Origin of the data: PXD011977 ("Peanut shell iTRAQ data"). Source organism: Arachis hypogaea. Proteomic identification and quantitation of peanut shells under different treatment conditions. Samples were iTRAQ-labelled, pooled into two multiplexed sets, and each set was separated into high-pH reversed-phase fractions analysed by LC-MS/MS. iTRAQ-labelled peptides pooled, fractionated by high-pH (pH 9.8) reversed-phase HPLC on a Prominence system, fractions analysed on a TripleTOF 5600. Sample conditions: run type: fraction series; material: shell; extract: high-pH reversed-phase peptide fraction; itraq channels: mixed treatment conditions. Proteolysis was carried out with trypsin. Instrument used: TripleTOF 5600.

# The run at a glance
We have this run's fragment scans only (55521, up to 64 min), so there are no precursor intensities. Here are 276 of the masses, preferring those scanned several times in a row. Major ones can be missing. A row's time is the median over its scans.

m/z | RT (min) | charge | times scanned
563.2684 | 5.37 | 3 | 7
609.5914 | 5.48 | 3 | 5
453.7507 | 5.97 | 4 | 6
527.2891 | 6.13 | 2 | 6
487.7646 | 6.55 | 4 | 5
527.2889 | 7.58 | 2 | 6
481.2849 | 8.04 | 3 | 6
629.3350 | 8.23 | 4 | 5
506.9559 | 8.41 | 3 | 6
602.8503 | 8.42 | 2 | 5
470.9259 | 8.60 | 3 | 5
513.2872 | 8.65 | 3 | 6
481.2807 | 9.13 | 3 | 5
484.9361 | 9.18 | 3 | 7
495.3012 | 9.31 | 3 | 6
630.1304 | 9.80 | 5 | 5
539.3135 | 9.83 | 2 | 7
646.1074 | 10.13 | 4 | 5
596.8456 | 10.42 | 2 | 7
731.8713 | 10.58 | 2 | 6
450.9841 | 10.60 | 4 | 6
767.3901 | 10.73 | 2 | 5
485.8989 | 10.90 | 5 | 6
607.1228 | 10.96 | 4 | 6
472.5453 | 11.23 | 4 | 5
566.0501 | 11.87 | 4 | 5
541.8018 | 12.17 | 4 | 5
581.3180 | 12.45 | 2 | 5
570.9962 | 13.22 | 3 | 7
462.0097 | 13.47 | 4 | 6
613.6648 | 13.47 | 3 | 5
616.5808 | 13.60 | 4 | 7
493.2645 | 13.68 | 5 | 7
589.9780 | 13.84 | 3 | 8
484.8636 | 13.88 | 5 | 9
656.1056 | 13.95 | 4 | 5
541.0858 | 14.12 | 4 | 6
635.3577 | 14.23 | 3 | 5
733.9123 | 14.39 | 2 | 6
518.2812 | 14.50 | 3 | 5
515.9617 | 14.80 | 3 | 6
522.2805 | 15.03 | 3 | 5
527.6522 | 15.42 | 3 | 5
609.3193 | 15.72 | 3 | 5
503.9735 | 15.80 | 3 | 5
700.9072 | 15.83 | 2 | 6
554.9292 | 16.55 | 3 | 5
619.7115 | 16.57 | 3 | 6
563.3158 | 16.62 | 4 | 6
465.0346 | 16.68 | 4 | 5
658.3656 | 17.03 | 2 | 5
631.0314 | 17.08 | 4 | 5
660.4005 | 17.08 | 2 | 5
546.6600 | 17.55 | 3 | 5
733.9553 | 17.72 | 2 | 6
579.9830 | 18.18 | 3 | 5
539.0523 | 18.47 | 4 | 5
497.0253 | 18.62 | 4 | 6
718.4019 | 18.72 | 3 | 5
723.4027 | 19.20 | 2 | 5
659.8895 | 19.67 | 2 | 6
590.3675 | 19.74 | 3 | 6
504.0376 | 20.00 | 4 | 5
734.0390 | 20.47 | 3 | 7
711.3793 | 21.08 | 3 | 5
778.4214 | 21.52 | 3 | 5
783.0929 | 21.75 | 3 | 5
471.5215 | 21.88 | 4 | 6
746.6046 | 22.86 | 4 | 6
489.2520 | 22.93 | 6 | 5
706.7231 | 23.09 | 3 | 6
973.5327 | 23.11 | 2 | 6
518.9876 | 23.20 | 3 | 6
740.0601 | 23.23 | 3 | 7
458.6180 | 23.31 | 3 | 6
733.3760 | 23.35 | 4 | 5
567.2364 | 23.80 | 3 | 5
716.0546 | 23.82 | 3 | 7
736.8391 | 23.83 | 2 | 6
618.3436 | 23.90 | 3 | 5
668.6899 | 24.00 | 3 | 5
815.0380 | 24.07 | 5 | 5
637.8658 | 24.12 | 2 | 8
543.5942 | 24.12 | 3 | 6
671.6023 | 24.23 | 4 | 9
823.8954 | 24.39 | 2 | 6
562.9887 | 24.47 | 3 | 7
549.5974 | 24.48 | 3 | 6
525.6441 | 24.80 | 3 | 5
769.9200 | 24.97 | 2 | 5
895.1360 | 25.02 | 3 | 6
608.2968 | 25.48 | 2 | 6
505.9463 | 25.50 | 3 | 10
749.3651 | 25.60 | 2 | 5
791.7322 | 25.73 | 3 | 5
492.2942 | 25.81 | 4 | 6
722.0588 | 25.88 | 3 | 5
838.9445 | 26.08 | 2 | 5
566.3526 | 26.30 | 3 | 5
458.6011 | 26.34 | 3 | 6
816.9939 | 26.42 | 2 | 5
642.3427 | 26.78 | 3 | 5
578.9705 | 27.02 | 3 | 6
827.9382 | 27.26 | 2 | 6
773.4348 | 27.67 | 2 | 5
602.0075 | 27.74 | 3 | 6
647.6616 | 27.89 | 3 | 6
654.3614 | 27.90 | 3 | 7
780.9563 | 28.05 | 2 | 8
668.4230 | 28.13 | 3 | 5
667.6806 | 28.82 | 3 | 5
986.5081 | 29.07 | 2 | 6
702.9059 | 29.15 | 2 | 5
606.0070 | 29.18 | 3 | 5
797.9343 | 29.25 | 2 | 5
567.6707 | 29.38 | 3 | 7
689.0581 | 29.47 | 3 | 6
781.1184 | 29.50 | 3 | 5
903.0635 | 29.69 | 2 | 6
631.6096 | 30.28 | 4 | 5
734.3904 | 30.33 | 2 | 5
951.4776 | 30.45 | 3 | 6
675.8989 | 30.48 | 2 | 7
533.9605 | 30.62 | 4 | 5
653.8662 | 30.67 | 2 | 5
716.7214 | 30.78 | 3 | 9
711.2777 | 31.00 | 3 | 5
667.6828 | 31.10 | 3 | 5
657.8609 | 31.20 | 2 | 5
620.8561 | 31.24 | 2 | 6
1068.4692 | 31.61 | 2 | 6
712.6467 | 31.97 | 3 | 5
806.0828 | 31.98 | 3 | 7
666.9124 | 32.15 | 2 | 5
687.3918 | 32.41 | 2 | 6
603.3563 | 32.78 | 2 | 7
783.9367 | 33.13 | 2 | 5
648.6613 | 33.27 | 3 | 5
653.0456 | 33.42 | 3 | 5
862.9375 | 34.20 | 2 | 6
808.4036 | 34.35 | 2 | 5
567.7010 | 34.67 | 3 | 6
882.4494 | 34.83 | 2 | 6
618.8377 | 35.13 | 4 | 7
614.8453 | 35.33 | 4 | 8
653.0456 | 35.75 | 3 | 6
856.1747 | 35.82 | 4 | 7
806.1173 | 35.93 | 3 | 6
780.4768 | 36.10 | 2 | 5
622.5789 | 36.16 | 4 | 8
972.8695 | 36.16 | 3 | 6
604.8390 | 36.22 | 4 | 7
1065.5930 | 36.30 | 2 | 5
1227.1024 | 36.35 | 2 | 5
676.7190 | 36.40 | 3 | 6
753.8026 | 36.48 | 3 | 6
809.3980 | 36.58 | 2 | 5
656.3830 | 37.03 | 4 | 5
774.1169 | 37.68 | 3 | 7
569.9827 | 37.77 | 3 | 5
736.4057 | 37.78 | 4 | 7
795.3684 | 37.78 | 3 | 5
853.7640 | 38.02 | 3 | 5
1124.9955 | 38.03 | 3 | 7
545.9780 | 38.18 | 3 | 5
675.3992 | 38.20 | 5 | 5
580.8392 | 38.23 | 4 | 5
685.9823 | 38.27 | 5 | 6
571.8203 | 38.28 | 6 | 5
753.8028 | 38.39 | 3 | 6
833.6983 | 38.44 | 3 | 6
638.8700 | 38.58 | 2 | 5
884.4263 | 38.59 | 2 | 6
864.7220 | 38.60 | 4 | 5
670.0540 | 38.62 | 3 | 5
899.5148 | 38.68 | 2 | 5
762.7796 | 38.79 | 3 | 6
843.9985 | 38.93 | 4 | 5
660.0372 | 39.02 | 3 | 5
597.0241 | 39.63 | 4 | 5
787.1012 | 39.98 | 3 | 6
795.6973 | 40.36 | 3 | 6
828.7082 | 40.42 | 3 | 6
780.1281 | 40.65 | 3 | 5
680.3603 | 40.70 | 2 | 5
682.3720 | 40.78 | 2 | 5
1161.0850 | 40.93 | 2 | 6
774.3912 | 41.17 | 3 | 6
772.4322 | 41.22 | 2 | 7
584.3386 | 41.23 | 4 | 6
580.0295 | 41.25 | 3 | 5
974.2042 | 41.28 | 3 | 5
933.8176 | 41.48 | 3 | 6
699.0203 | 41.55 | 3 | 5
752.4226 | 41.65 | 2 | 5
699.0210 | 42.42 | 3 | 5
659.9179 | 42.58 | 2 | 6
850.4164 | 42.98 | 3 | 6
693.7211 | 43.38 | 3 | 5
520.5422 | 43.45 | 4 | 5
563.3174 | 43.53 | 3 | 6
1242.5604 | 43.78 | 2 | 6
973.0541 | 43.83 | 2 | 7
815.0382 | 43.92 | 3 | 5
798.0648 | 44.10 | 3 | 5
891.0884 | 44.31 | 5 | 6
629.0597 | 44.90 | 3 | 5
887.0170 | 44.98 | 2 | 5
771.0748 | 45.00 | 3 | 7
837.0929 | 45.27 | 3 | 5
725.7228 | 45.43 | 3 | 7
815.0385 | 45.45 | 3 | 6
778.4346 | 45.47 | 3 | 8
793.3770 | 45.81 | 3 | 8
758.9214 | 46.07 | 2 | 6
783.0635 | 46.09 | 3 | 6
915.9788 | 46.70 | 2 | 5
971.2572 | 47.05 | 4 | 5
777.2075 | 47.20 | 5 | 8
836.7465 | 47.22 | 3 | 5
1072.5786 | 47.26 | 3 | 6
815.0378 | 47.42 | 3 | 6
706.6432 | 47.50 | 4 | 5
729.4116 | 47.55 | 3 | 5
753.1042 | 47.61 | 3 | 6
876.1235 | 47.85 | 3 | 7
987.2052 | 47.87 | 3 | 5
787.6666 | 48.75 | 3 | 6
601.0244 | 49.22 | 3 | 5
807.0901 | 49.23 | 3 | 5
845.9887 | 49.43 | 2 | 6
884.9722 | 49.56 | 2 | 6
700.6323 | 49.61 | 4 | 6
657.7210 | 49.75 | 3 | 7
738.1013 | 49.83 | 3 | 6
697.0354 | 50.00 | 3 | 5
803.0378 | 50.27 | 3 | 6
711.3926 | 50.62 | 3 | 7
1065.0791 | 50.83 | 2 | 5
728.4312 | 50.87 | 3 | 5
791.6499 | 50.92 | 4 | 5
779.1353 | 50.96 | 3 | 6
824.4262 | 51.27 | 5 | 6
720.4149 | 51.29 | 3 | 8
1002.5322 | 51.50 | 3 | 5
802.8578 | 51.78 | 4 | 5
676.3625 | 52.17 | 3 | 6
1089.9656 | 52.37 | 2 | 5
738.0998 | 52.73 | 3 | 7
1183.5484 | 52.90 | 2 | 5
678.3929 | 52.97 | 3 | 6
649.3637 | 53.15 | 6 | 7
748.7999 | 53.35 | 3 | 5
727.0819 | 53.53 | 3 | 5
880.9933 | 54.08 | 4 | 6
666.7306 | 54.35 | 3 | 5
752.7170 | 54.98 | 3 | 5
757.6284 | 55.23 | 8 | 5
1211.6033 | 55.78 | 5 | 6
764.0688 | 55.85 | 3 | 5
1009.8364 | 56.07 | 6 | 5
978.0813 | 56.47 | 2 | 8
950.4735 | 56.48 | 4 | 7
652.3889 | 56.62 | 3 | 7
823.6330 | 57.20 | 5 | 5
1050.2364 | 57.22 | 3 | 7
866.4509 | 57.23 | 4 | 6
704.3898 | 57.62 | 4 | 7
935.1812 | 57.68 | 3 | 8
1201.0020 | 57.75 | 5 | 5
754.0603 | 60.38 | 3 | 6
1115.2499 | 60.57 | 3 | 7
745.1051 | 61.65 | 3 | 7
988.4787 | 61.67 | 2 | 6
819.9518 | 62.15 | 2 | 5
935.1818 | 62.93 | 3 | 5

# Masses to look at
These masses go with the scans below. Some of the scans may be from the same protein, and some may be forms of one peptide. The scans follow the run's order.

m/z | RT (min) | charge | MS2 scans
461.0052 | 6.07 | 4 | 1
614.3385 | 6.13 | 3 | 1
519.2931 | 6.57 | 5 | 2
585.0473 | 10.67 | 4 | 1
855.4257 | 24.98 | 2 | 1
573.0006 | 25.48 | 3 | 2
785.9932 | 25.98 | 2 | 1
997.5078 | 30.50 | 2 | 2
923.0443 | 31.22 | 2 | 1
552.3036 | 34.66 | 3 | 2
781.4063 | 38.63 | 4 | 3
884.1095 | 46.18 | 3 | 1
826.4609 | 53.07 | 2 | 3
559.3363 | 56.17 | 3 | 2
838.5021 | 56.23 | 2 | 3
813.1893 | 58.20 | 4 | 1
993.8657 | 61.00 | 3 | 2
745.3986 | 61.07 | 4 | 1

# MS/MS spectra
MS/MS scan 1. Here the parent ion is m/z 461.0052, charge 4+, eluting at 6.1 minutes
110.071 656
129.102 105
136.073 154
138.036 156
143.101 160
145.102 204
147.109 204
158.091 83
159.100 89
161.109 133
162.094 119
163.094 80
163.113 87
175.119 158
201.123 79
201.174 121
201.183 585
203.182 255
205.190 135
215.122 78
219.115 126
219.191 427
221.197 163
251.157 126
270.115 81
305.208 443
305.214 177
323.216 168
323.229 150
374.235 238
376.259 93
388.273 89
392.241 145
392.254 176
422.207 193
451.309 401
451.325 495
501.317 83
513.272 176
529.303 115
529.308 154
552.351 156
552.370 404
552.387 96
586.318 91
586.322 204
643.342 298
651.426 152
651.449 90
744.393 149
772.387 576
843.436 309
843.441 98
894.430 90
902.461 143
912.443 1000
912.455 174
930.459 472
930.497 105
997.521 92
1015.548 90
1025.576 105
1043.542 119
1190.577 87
Candidate sequences:
1) [iTRAQ8plex]-SHGGEASIM[Oxidation]VTK[iTRAQ8plex]: 99%
Fragment assignments:
  110.071 immonium H
  201.123 internal SI
  305.214 whole tag
  392.241 b1
  451.325 y1
  501.317 a2
  513.272 b8-H2O++
  529.303 b2
  552.370 y2
  586.322 b3
  643.342 b4
  651.426 y3
  744.393 a5
  772.387 b5
  843.436 b6
  902.461 a7
  912.443 b7-H2O
  930.459 b7
  1015.548 a8
  1043.542 b8
  1190.577 b9

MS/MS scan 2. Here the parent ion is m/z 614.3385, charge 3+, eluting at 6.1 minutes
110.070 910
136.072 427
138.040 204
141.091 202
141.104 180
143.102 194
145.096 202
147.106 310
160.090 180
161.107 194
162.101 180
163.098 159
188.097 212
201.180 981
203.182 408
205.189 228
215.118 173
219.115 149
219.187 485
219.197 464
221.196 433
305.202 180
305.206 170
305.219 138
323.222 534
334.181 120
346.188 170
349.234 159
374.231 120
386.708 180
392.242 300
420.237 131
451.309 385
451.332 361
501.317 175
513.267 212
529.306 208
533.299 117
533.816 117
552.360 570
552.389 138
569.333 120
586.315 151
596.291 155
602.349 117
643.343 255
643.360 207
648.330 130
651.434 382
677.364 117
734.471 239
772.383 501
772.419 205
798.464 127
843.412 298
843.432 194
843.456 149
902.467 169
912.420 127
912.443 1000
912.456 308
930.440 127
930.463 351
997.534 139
Same neutral mass as scan 1, at another charge and at about the same time. The peaks in common include that scan's b2, b3, b4, b5, b6, b7, y2 and y3.
Candidate sequences:
1) [iTRAQ8plex]-SHGGEASIM[Oxidation]VTK[iTRAQ8plex]: 99%
Fragment assignments:
  110.070 immonium H
  392.242 b1
  451.309 y1
  501.317 a2
  513.267 b8-H2O++
  529.306 b2
  552.360 y2
  586.315 b3
  643.343 b4
  648.330 y10-NH3++
  651.434 y3
  734.471 y4-CH4SO
  772.383 b5
  798.464 y4
  843.432 b6
  912.443 b7-H2O
  930.463 b7

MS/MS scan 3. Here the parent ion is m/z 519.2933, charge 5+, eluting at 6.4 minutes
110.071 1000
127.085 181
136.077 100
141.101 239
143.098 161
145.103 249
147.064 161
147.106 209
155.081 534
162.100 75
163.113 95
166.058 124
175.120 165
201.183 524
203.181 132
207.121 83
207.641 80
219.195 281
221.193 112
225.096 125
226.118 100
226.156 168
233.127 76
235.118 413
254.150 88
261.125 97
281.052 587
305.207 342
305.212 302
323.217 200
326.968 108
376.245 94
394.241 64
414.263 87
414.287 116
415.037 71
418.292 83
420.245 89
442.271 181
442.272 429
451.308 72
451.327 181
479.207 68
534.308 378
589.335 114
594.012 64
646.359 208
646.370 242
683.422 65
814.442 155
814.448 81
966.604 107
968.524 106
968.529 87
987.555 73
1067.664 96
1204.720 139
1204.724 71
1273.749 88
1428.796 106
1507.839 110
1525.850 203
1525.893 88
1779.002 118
Candidate sequences:
1) [iTRAQ8plex]-HFGPAPGVPHSHTK[iTRAQ8plex]PYVR: 99%
Fragment assignments:
  110.071 immonium H
  136.077 immonium Y
  175.120 y1
  226.118 internal GPA
  254.150 internal PGV
  305.212 whole tag
  442.272 b1
  534.308 y4
  589.335 b2
  646.359 b3
  646.370 y8++
  814.448 b5
  966.604 y5
  968.524 b7
  1067.664 y6
  1204.720 y7
  1273.749 y8-H2O
  1428.796 y9
  1507.839 y10-H2O
  1525.850 y10
  1779.002 y13

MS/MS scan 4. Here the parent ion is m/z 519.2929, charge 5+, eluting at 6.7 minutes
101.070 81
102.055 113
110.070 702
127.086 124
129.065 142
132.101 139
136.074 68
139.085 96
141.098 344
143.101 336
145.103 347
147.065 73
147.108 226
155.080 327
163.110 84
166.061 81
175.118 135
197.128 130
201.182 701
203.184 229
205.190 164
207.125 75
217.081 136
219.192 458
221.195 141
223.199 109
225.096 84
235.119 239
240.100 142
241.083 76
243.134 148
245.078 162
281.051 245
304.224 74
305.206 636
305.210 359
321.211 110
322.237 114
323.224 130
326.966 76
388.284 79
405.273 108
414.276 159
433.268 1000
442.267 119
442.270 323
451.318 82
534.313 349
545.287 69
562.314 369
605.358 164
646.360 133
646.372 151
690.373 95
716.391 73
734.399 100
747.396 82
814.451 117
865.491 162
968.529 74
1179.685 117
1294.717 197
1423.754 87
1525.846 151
Same precursor as scan 3 and at about the same time. Recurring here: scan 3's b1, b3, b5, b7, y1, y8++ and y10.
Candidate sequences:
1) [iTRAQ8plex]-HFGPAPGVPHSHTK[iTRAQ8plex]PYVR: 90%
Fragment assignments:
  110.070 immonium H
  136.074 immonium Y
  175.118 y1
  305.210 whole tag
  414.276 a1
  442.270 b1
  646.360 b3
  646.372 y8++
  814.451 b5
  968.529 b7
  1525.846 y10
Another precursor seems to contribute: [iTRAQ8plex]-QEQGK[iTRAQ8plex]DEL, 3+, precursor 518.96. Ions: y1 132.101, b2 562.314, b3 690.373, b4 747.396, y5 865.491, b5 1179.685, b6 1294.717, b7 1423.754

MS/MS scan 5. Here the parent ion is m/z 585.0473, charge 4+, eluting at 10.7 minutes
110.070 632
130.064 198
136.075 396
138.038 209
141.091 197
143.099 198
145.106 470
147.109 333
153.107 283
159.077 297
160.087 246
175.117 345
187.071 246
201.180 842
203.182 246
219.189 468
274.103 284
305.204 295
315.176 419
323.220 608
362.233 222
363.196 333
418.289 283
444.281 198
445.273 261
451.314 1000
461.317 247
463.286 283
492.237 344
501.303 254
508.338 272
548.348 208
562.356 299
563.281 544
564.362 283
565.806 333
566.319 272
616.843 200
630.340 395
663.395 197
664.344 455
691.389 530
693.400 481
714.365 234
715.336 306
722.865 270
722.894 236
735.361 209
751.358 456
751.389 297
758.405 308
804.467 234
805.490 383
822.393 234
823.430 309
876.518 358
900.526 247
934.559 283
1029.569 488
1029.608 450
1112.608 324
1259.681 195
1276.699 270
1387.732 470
Candidate sequences:
1) [iTRAQ8plex]-RPGVWETEQGAASTAETSR: 99%
Fragment assignments:
  175.117 y1
  363.196 y3
  461.317 b1
  492.237 y4
  563.281 y5
  565.806 b7++
  630.340 b8++
  714.365 b10-NH3++
  722.865 b10++
  751.358 y7
  758.405 b11++
  822.393 y8
  900.526 b5
  1029.569 b6
  1112.608 b7-H2O
  1259.681 b8
  1387.732 b9

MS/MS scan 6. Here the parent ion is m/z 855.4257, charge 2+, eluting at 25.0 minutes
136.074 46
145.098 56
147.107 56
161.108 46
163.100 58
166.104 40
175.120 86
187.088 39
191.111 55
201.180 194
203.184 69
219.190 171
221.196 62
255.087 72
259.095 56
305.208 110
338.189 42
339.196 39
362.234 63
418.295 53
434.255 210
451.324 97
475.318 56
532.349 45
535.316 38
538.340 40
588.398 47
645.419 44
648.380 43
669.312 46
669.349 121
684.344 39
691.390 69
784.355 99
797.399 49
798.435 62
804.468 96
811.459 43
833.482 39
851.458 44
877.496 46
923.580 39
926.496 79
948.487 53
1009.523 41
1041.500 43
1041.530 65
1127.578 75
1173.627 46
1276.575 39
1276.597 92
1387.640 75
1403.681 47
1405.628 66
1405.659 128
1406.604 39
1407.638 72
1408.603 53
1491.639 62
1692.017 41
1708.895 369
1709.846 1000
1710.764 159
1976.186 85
Candidate sequences:
1) [iTRAQ8plex]-ETLYDDSMIYR: 90%
Fragment assignments:
  136.074 immonium Y
  175.120 y1
  338.189 y2
  434.255 b1
  648.380 b3
  669.349 y5
  784.355 y6
  811.459 b4
  1041.500 b6
  1276.597 y10
  1709.846 precursor

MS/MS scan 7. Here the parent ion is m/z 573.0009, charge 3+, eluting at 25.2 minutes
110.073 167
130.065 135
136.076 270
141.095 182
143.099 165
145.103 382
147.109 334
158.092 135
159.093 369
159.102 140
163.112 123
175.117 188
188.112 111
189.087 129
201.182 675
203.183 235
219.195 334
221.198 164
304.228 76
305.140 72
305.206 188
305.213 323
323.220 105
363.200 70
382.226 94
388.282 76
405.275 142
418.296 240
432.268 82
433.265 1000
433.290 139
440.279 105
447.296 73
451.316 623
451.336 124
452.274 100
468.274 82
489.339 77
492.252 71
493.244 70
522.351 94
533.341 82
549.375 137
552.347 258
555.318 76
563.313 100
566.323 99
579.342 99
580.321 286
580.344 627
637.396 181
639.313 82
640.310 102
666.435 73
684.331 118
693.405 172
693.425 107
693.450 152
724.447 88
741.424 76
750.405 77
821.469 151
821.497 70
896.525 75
Candidate sequences:
1) [iTRAQ8plex]-QFLQATSWK[iTRAQ8plex]: 99%
Fragment assignments:
  159.093 immonium W
  305.213 whole tag
  405.275 a1
  433.265 b1
  451.316 y1
  552.347 a2
  563.313 b2-NH3
  580.344 b2
  637.396 y2
  693.425 b3
  821.469 b4
  896.525 y5

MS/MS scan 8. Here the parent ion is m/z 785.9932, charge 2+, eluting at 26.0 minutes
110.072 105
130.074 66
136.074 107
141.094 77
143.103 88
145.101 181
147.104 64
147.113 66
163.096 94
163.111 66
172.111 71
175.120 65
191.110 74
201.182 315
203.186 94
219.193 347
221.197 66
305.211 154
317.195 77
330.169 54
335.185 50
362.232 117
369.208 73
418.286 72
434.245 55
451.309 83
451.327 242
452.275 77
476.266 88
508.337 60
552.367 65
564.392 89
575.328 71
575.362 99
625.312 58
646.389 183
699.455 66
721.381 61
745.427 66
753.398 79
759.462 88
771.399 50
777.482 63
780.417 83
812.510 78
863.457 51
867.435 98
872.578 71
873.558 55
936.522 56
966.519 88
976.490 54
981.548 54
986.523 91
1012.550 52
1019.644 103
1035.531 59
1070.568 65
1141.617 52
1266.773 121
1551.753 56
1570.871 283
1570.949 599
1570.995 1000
Candidate sequences:
1) [iTRAQ8plex]-GNVALIFTK[iTRAQ8plex]: 90%
Fragment assignments:
  305.211 whole tag
  362.232 b1
  451.309 y1
  476.266 b2
  552.367 y2
  646.389 b4
  759.462 b5
  777.482 precursor-NH3++
  812.510 y4

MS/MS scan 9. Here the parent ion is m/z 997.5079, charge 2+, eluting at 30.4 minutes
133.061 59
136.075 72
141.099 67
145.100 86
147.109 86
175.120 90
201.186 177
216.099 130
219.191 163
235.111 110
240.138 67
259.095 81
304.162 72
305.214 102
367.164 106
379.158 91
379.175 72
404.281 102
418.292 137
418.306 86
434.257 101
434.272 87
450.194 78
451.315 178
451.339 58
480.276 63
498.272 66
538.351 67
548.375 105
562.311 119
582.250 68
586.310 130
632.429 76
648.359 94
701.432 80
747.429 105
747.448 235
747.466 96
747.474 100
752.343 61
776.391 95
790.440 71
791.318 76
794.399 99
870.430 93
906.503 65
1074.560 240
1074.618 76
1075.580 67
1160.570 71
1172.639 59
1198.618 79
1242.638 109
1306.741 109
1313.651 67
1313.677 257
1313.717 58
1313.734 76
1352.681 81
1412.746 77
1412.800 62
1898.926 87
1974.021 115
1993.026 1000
Candidate sequences:
1) [iTRAQ8plex]-ITIDPDDPAAVSQYAN: 99%
Fragment assignments:
  133.061 y1
  136.075 immonium Y
  367.164 y3
  379.158 internal SQY
  418.292 b1
  450.194 internal SQYA
  582.250 y5
  632.429 b3
  747.448 b4
  752.343 y7
  1074.560 b7
  1242.638 b9
  1313.677 b10
  1412.746 b11

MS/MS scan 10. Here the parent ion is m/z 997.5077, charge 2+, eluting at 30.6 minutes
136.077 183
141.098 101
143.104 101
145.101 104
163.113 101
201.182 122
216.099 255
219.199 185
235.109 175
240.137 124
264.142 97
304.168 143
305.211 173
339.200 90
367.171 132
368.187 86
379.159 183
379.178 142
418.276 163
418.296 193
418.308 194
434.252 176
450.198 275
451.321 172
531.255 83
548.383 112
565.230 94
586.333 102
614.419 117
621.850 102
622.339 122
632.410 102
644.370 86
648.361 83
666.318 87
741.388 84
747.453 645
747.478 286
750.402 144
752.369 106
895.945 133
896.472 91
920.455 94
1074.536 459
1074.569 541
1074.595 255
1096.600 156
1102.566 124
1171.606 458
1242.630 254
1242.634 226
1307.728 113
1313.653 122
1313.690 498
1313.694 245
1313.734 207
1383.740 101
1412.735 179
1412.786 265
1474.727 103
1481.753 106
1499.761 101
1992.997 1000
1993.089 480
Same precursor as scan 9 and at about the same time. Shared peaks include that scan's b1, b4, b7, b9, b10 and b11.
Candidate sequences:
1) [iTRAQ8plex]-ITIDPDDPAAVSQYAN: 99%
Fragment assignments:
  136.077 immonium Y
  305.211 whole tag
  339.200 internal PAAV
  379.159 internal SQY
  418.296 b1
  450.198 internal SQYA
  565.230 y5-NH3
  614.419 b3-H2O
  747.453 b4
  752.369 y7
  920.455 y9
  1074.569 b7
  1171.606 b8
  1242.634 b9
  1313.690 b10
  1412.735 b11
  1481.753 b12-H2O
  1499.761 b12

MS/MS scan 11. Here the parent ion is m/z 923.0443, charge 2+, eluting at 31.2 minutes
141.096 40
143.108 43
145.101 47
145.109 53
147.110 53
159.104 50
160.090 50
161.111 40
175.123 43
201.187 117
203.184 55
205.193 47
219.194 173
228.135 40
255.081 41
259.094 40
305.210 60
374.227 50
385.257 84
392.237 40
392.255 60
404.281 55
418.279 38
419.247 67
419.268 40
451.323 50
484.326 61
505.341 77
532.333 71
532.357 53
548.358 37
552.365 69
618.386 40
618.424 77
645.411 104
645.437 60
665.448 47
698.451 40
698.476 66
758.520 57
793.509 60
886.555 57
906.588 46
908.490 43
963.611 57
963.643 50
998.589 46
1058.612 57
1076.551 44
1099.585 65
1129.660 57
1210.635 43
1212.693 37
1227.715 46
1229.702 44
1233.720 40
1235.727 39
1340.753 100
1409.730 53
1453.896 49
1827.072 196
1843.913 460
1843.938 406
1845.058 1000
Candidate sequences:
1) [iTRAQ8plex]-SLLQTANDTIVPIR: 70%
Fragment assignments:
  385.257 y3
  392.237 b1
  484.326 y4
  618.424 b3
  698.451 y6
  1210.635 y11-NH3
  1340.753 y12

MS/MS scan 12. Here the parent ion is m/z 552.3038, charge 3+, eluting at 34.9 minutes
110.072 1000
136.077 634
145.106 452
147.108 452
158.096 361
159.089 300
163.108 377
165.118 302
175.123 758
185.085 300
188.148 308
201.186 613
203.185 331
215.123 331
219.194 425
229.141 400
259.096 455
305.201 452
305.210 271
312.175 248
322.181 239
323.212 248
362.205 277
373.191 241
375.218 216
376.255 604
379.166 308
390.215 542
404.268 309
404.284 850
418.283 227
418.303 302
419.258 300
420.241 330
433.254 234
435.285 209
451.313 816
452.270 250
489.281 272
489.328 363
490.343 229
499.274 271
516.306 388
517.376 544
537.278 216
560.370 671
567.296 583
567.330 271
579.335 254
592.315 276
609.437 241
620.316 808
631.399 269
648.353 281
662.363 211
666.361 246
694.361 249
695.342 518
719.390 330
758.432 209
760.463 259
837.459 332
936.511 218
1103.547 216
Candidate sequences:
1) [iTRAQ8plex]-ALAAEVTSAFSQR: 90%
Fragment assignments:
  376.255 b1
  390.215 y3
  489.328 b2
  537.278 y4
  560.370 b3
  631.399 b4
  695.342 y6
  760.463 b5

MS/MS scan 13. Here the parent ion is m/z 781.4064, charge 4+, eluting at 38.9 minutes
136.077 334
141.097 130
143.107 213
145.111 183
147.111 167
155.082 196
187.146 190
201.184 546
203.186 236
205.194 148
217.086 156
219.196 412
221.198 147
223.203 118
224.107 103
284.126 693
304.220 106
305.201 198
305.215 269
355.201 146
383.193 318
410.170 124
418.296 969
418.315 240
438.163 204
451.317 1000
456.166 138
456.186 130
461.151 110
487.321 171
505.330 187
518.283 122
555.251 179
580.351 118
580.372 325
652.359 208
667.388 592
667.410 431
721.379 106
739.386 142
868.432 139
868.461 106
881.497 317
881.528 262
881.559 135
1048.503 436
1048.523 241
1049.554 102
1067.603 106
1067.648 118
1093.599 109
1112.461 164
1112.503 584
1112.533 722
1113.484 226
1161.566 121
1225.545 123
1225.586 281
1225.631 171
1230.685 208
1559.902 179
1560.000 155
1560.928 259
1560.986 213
Candidate sequences: no peptide assigned

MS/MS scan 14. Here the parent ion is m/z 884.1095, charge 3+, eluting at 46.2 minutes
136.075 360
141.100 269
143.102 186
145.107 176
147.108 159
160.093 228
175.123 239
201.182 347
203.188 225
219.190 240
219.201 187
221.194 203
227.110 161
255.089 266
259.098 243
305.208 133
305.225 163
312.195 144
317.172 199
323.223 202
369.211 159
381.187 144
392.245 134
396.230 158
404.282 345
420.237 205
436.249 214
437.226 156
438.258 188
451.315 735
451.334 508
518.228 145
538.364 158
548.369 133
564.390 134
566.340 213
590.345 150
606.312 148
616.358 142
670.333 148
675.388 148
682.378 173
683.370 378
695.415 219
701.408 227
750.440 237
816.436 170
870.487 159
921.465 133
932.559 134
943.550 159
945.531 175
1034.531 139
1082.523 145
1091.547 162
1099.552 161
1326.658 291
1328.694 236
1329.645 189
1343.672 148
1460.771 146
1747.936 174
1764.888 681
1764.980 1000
Candidate sequences:
1) [iTRAQ8plex]-DGLTDDLGAEAMMM[Oxidation]EALDK[iTRAQ8plex]: 40%
2) [iTRAQ8plex]-DGLTDDLGAEAMM[Oxidation]MEALDK[iTRAQ8plex]: 30%
3) [iTRAQ8plex]-DGLTDDLGAEAM[Oxidation]MMEALDK[iTRAQ8plex]: 20%
Too few site-determining ions to place the modification firmly.
Fragment assignments under the best match:
  392.245 a1
  420.237 b1
  451.315 y1
  566.340 y2
  590.345 b3
  1034.531 b7
  1091.547 b8

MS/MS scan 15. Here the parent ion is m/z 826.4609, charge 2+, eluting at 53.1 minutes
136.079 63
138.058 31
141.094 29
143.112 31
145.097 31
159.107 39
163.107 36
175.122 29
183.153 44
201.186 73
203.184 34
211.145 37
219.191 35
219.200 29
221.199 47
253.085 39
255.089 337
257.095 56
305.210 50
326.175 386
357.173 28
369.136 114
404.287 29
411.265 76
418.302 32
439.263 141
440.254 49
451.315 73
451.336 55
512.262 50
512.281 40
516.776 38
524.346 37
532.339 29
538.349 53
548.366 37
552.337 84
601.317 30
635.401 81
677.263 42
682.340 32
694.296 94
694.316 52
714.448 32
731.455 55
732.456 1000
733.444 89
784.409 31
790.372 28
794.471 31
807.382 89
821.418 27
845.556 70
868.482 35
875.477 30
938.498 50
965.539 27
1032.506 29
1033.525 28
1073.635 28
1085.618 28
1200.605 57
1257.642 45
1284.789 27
Candidate sequences: no peptide assigned

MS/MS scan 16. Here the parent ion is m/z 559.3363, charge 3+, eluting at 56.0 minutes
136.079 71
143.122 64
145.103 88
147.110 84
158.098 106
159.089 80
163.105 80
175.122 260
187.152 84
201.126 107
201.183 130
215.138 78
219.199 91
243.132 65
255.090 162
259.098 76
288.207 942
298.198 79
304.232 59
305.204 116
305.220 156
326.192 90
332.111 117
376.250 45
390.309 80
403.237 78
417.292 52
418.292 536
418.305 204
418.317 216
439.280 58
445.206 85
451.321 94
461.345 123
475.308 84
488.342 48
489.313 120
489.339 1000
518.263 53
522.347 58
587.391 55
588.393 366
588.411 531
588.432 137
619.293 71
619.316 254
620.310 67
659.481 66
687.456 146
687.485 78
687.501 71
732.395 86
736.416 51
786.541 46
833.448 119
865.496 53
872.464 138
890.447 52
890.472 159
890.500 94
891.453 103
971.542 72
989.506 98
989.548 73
Candidate sequences:
1) [iTRAQ8plex]-IAVVVGTITDDIR: 99%
Fragment assignments:
  175.122 y1
  288.207 y2
  332.111 internal TDD
  390.309 a1
  403.237 y3
  418.292 b1
  461.345 a2
  489.339 b2
  518.263 y4
  588.411 b3
  619.316 y5
  659.481 a4
  687.485 b4
  732.395 y6
  786.541 b5
  833.448 y7
  872.464 y8-H2O
  890.447 y8
  971.542 y9-H2O
  989.548 y9

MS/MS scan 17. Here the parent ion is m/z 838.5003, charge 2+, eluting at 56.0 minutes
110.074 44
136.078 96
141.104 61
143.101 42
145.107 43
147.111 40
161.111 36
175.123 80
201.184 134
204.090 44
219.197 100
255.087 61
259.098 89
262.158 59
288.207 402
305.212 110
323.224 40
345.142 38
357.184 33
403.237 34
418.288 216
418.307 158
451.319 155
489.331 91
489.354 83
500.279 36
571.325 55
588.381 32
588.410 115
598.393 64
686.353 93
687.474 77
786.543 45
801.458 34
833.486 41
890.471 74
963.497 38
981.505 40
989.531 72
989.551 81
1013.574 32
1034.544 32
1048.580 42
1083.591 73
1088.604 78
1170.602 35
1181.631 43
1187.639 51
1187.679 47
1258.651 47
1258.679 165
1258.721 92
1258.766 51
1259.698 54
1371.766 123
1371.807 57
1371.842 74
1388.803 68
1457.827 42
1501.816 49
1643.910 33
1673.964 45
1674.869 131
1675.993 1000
The same neutral mass as scan 16, at another charge and at about the same time. Recurring here: scan 16's b2, b3, b4, b5, y1, y2, y3 and y9.
Candidate sequences:
1) [iTRAQ8plex]-IAVVVGTITDDIR: 99%
Fragment assignments:
  175.123 y1
  288.207 y2
  403.237 y3
  418.307 b1
  489.331 b2
  588.410 b3
  687.474 b4
  786.543 b5
  890.471 y8
  989.531 y9
  1088.604 y10
  1187.679 y11
  1258.721 y12
  1388.803 b11

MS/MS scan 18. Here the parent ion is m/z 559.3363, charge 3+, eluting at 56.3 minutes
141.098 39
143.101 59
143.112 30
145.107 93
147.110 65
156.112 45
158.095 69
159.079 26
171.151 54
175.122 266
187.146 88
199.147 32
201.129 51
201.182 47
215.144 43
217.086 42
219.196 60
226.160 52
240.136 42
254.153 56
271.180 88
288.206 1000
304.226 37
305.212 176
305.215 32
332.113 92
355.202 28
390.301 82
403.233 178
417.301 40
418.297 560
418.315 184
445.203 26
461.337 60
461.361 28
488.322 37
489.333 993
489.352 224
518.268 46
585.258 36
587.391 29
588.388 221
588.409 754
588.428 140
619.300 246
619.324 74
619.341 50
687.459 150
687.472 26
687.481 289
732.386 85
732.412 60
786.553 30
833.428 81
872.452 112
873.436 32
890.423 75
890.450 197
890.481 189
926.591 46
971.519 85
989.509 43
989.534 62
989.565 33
Same precursor as scan 16 and at about the same time. Shared peaks include scan 16's b5, y1, y2, y3, y6, y7, y8 and y9.
Candidate sequences:
1) [iTRAQ8plex]-IAVVVGTITDDIR: 99%
Fragment assignments:
  158.095 y1-NH3
  175.122 y1
  271.180 y2-NH3
  288.206 y2
  305.212 whole tag
  390.301 a1
  403.233 y3
  418.297 b1
  461.337 a2
  489.333 b2
  588.409 b3
  619.300 y5
  687.472 b4
  732.386 y6
  786.553 b5
  833.428 y7
  872.452 y8-H2O
  873.436 y8-NH3
  890.450 y8
  926.591 b7-H2O
  971.519 y9-H2O
  989.534 y9

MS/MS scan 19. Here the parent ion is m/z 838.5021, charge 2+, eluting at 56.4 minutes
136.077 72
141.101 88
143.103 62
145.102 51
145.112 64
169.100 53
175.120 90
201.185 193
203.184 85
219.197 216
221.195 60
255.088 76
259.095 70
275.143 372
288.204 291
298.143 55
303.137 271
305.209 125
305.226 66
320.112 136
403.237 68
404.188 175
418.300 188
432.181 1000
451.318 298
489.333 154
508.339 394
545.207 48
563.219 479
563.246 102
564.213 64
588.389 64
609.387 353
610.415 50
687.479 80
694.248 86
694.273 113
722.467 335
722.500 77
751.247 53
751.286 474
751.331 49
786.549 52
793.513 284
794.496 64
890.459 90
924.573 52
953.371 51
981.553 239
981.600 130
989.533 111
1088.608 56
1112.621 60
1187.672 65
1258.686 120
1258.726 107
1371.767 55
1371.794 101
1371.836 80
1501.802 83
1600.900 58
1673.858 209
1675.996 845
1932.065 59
Same neutral mass as scan 16, in a different charge state and at about the same time. Recurring here: scan 16's b2, b4, b5, y1, y2, y3, y8 and y9.
Candidate sequences:
1) [iTRAQ8plex]-IAVVVGTITDDIR: 90%
Fragment assignments:
  175.120 y1
  288.204 y2
  403.237 y3
  418.300 b1
  489.333 b2
  687.479 b4
  786.549 b5
  890.459 y8
  989.533 y9
  1088.608 y10
  1187.672 y11
  1258.686 y12
  1675.996 precursor

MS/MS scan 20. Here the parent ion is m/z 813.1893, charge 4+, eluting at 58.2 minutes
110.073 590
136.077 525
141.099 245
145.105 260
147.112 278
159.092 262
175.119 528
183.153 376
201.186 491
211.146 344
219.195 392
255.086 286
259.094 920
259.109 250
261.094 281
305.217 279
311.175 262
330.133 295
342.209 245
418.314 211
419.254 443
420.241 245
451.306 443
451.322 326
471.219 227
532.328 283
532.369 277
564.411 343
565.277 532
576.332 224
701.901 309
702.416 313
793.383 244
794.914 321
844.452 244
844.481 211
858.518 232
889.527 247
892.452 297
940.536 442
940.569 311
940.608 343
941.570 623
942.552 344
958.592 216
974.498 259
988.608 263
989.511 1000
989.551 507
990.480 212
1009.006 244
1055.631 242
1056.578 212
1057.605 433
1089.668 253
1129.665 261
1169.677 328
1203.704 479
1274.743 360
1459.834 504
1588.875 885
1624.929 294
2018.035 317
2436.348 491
Candidate sequences:
1) [iTRAQ8plex]-DRLSLVTNAQGEVMESLLPVLDNFER: 99%
Fragment assignments:
  175.119 y1
  420.241 b1
  565.277 y4
  576.332 b2
  701.901 b10++
  793.383 y6
  844.481 b13++
  889.527 b5
  892.452 y7
  974.498 b15++
  988.608 b6
  989.511 y8
  1009.006 b16-H2O++
  1089.668 b7
  1203.704 b8
  1274.743 b9
  1459.834 b11
  1588.875 b12
  2018.035 b16-NH3

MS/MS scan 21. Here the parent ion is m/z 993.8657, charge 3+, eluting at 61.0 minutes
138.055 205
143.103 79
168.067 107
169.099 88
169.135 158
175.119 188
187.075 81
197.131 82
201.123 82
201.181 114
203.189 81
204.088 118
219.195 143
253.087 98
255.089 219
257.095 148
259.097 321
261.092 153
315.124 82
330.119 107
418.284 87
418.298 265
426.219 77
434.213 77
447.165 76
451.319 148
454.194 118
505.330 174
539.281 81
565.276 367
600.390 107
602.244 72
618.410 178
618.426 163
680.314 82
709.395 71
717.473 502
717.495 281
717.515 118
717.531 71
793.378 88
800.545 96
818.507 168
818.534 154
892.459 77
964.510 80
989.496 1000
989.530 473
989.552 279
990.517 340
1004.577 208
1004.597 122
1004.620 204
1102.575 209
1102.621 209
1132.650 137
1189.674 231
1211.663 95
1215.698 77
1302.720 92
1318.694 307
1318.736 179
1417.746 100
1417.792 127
Against scan 20, the neutral mass is about 270.15 Da lighter. Recurring here: that scan's y1, y4, y6, y7 and y8. Moved by the same mass: scan 20's b9 to 1004.597 (b7 here), b11 to 1189.674 (b9 here), b12 to 1318.736 (b10 here).
Candidate sequences:
1) [iTRAQ8plex]-LSLVTN[Deamidated]AQGEVMESLLPVLDNFER: 95%
Fragment assignments:
  175.119 y1
  418.298 b1
  505.330 b2
  539.281 internal PVLDN
  565.276 y4
  618.410 b3
  717.473 b4
  793.378 y6
  818.534 b5
  892.459 y7
  989.496 y8
  1004.597 b7
  1102.575 y9
  1132.650 b8
  1189.674 b9
  1302.720 y11
  1318.736 b10
  1417.792 b11

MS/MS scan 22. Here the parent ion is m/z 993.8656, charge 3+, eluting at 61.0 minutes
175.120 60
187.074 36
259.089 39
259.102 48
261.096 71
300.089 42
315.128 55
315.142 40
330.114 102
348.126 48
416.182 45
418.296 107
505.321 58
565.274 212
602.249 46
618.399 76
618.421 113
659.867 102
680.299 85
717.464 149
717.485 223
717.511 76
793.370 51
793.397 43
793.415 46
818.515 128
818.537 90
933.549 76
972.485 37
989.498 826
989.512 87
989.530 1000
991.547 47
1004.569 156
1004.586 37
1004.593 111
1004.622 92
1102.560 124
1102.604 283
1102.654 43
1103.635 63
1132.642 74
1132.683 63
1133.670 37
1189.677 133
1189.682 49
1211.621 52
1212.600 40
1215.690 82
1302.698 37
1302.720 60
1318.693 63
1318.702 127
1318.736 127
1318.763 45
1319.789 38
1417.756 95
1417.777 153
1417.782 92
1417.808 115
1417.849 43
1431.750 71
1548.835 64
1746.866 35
The same precursor as scan 21 and at about the same time. The peaks in common include scan 21's b7, b8, b9, b11, y1, y4, y8 and y11.
Candidate sequences:
1) [iTRAQ8plex]-LSLVTN[Deamidated]AQGEVMESLLPVLDNFER: 98%
Fragment assignments:
  175.120 y1
  315.128 internal N[Deamidated]AQ
  418.296 b1
  505.321 b2
  565.274 y4
  618.421 b3
  680.299 y5
  717.485 b4
  793.397 y6
  818.537 b5
  933.549 b6
  972.485 y8-NH3
  989.498 y8
  1004.593 b7
  1102.604 y9
  1132.642 b8
  1189.677 b9
  1215.690 y10
  1302.698 y11
  1318.702 b10
  1417.782 b11
  1431.750 y12
  1548.835 b12
  1746.866 b14-H2O

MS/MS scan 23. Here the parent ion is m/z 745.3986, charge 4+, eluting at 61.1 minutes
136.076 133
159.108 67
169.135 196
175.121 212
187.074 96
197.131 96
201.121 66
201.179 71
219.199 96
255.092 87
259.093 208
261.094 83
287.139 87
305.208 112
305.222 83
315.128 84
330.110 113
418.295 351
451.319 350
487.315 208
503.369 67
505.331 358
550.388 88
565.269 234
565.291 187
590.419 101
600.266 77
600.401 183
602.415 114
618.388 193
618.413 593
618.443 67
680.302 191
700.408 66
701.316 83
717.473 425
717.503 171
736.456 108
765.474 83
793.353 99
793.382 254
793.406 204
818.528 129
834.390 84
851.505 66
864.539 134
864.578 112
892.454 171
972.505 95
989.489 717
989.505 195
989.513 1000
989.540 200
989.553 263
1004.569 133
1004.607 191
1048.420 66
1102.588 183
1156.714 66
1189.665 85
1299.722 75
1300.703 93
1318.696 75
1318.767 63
Compared with scan 22, this peptide measures about 1.01 Da lighter. Shared peaks include scan 22's b4, b5, y1, y4, y5, y6, y8 and y9.
Candidate sequences:
1) [iTRAQ8plex]-LSLVTNAQGEVMESLLPVLDNFER: 99%
Fragment assignments:
  175.121 y1
  287.139 y2-NH3
  315.128 internal QGE
  418.295 b1
  487.315 b2-H2O
  505.331 b2
  565.269 y4
  590.419 a3
  600.401 b3-H2O
  618.413 b3
  680.302 y5
  717.473 b4
  793.382 y6
  818.528 b5
  892.454 y7
  989.505 y8
  1102.588 y9
  1299.722 b10-H2O
  1300.703 b10-NH3

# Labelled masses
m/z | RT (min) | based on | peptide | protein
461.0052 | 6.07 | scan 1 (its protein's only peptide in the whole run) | [iTRAQ8plex]-SHGGEASIM[Oxidation]VTK[iTRAQ8plex] | mannose-1-phosphate guanylyltransferase (A0A444YCY5) (rests on one peptide)
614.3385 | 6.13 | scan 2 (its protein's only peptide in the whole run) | [iTRAQ8plex]-SHGGEASIM[Oxidation]VTK[iTRAQ8plex] | mannose-1-phosphate guanylyltransferase (A0A444YCY5) (rests on one peptide)
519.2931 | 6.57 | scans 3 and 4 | [iTRAQ8plex]-HFGPAPGVPHSHTK[iTRAQ8plex]PYVR | 60S ribosomal protein (A0A445BKM8)
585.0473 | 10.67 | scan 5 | [iTRAQ8plex]-RPGVWETEQGAASTAETSR | UBX domain-containing protein (A0A445EV51)
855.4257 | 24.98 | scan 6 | [iTRAQ8plex]-ETLYDDSMIYR | UBX domain-containing protein (A0A445EV51)
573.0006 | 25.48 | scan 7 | [iTRAQ8plex]-QFLQATSWK[iTRAQ8plex] | UBX domain-containing protein (A0A445EV51)
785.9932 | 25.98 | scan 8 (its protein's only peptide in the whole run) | [iTRAQ8plex]-GNVALIFTK[iTRAQ8plex] | 60S ribosomal protein L10P insertion domain-containing protein (A0A444YRE4) (rests on one peptide)
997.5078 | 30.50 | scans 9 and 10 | [iTRAQ8plex]-ITIDPDDPAAVSQYAN | ATP synthase 24 kDa subunit, mitochondrial (A0A444ZXJ8)
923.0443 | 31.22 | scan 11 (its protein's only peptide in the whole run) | [iTRAQ8plex]-SLLQTANDTIVPIR (uncertain) | CAF-1 p60 homolog (A0A445DSL2), if the peptide is right (rests on one peptide)
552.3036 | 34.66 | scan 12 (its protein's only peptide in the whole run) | [iTRAQ8plex]-ALAAEVTSAFSQR | RNA helicase (A0A444X7M2) (rests on one peptide)
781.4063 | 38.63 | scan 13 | unlabelled | -
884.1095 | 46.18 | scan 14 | [iTRAQ8plex]-DGLTDDLGAEAMMM[Oxidation]EALDK[iTRAQ8plex] (site uncertain) | ATP synthase 24 kDa subunit, mitochondrial (A0A444ZXJ8)
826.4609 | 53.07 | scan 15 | unlabelled | -
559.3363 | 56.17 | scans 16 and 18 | [iTRAQ8plex]-IAVVVGTITDDIR | 60S ribosomal protein (A0A445BKM8)
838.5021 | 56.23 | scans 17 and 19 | [iTRAQ8plex]-IAVVVGTITDDIR | 60S ribosomal protein (A0A445BKM8)
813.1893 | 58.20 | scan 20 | [iTRAQ8plex]-DRLSLVTNAQGEVMESLLPVLDNFER | GrpE protein homolog (A0A444X0M6)
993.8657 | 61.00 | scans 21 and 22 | [iTRAQ8plex]-LSLVTN[Deamidated]AQGEVMESLLPVLDNFER | GrpE protein homolog (A0A444X0M6)
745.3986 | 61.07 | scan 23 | [iTRAQ8plex]-LSLVTNAQGEVMESLLPVLDNFER | GrpE protein homolog (A0A444X0M6)

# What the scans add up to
- Scans 3, 4, 16, 17, 18 and 19: 2 peptides of 60S ribosomal protein (Ahy_A09g044747, A0A445BKM8). These scans cover residues 78-90 and 150-167 of its 187 residues.
- Scans 5, 6 and 7: 3 peptides of UBX domain-containing protein (Ahy_A01g004027, A0A445EV51). These scans cover residues 31-39, 105-115 and 141-159 of its 460 residues.
- Scans 9, 10 and 14: 2 peptides of ATP synthase 24 kDa subunit, mitochondrial (Ahy_B03g063526, A0A444ZXJ8). These scans cover residues 71-86 and 132-150 of its 241 residues.
- Scans 20, 21, 22 and 23: 2 peptides of GrpE protein homolog (Ahy_B10g101863, A0A444X0M6). These scans cover residues 183-208 of its 355 residues.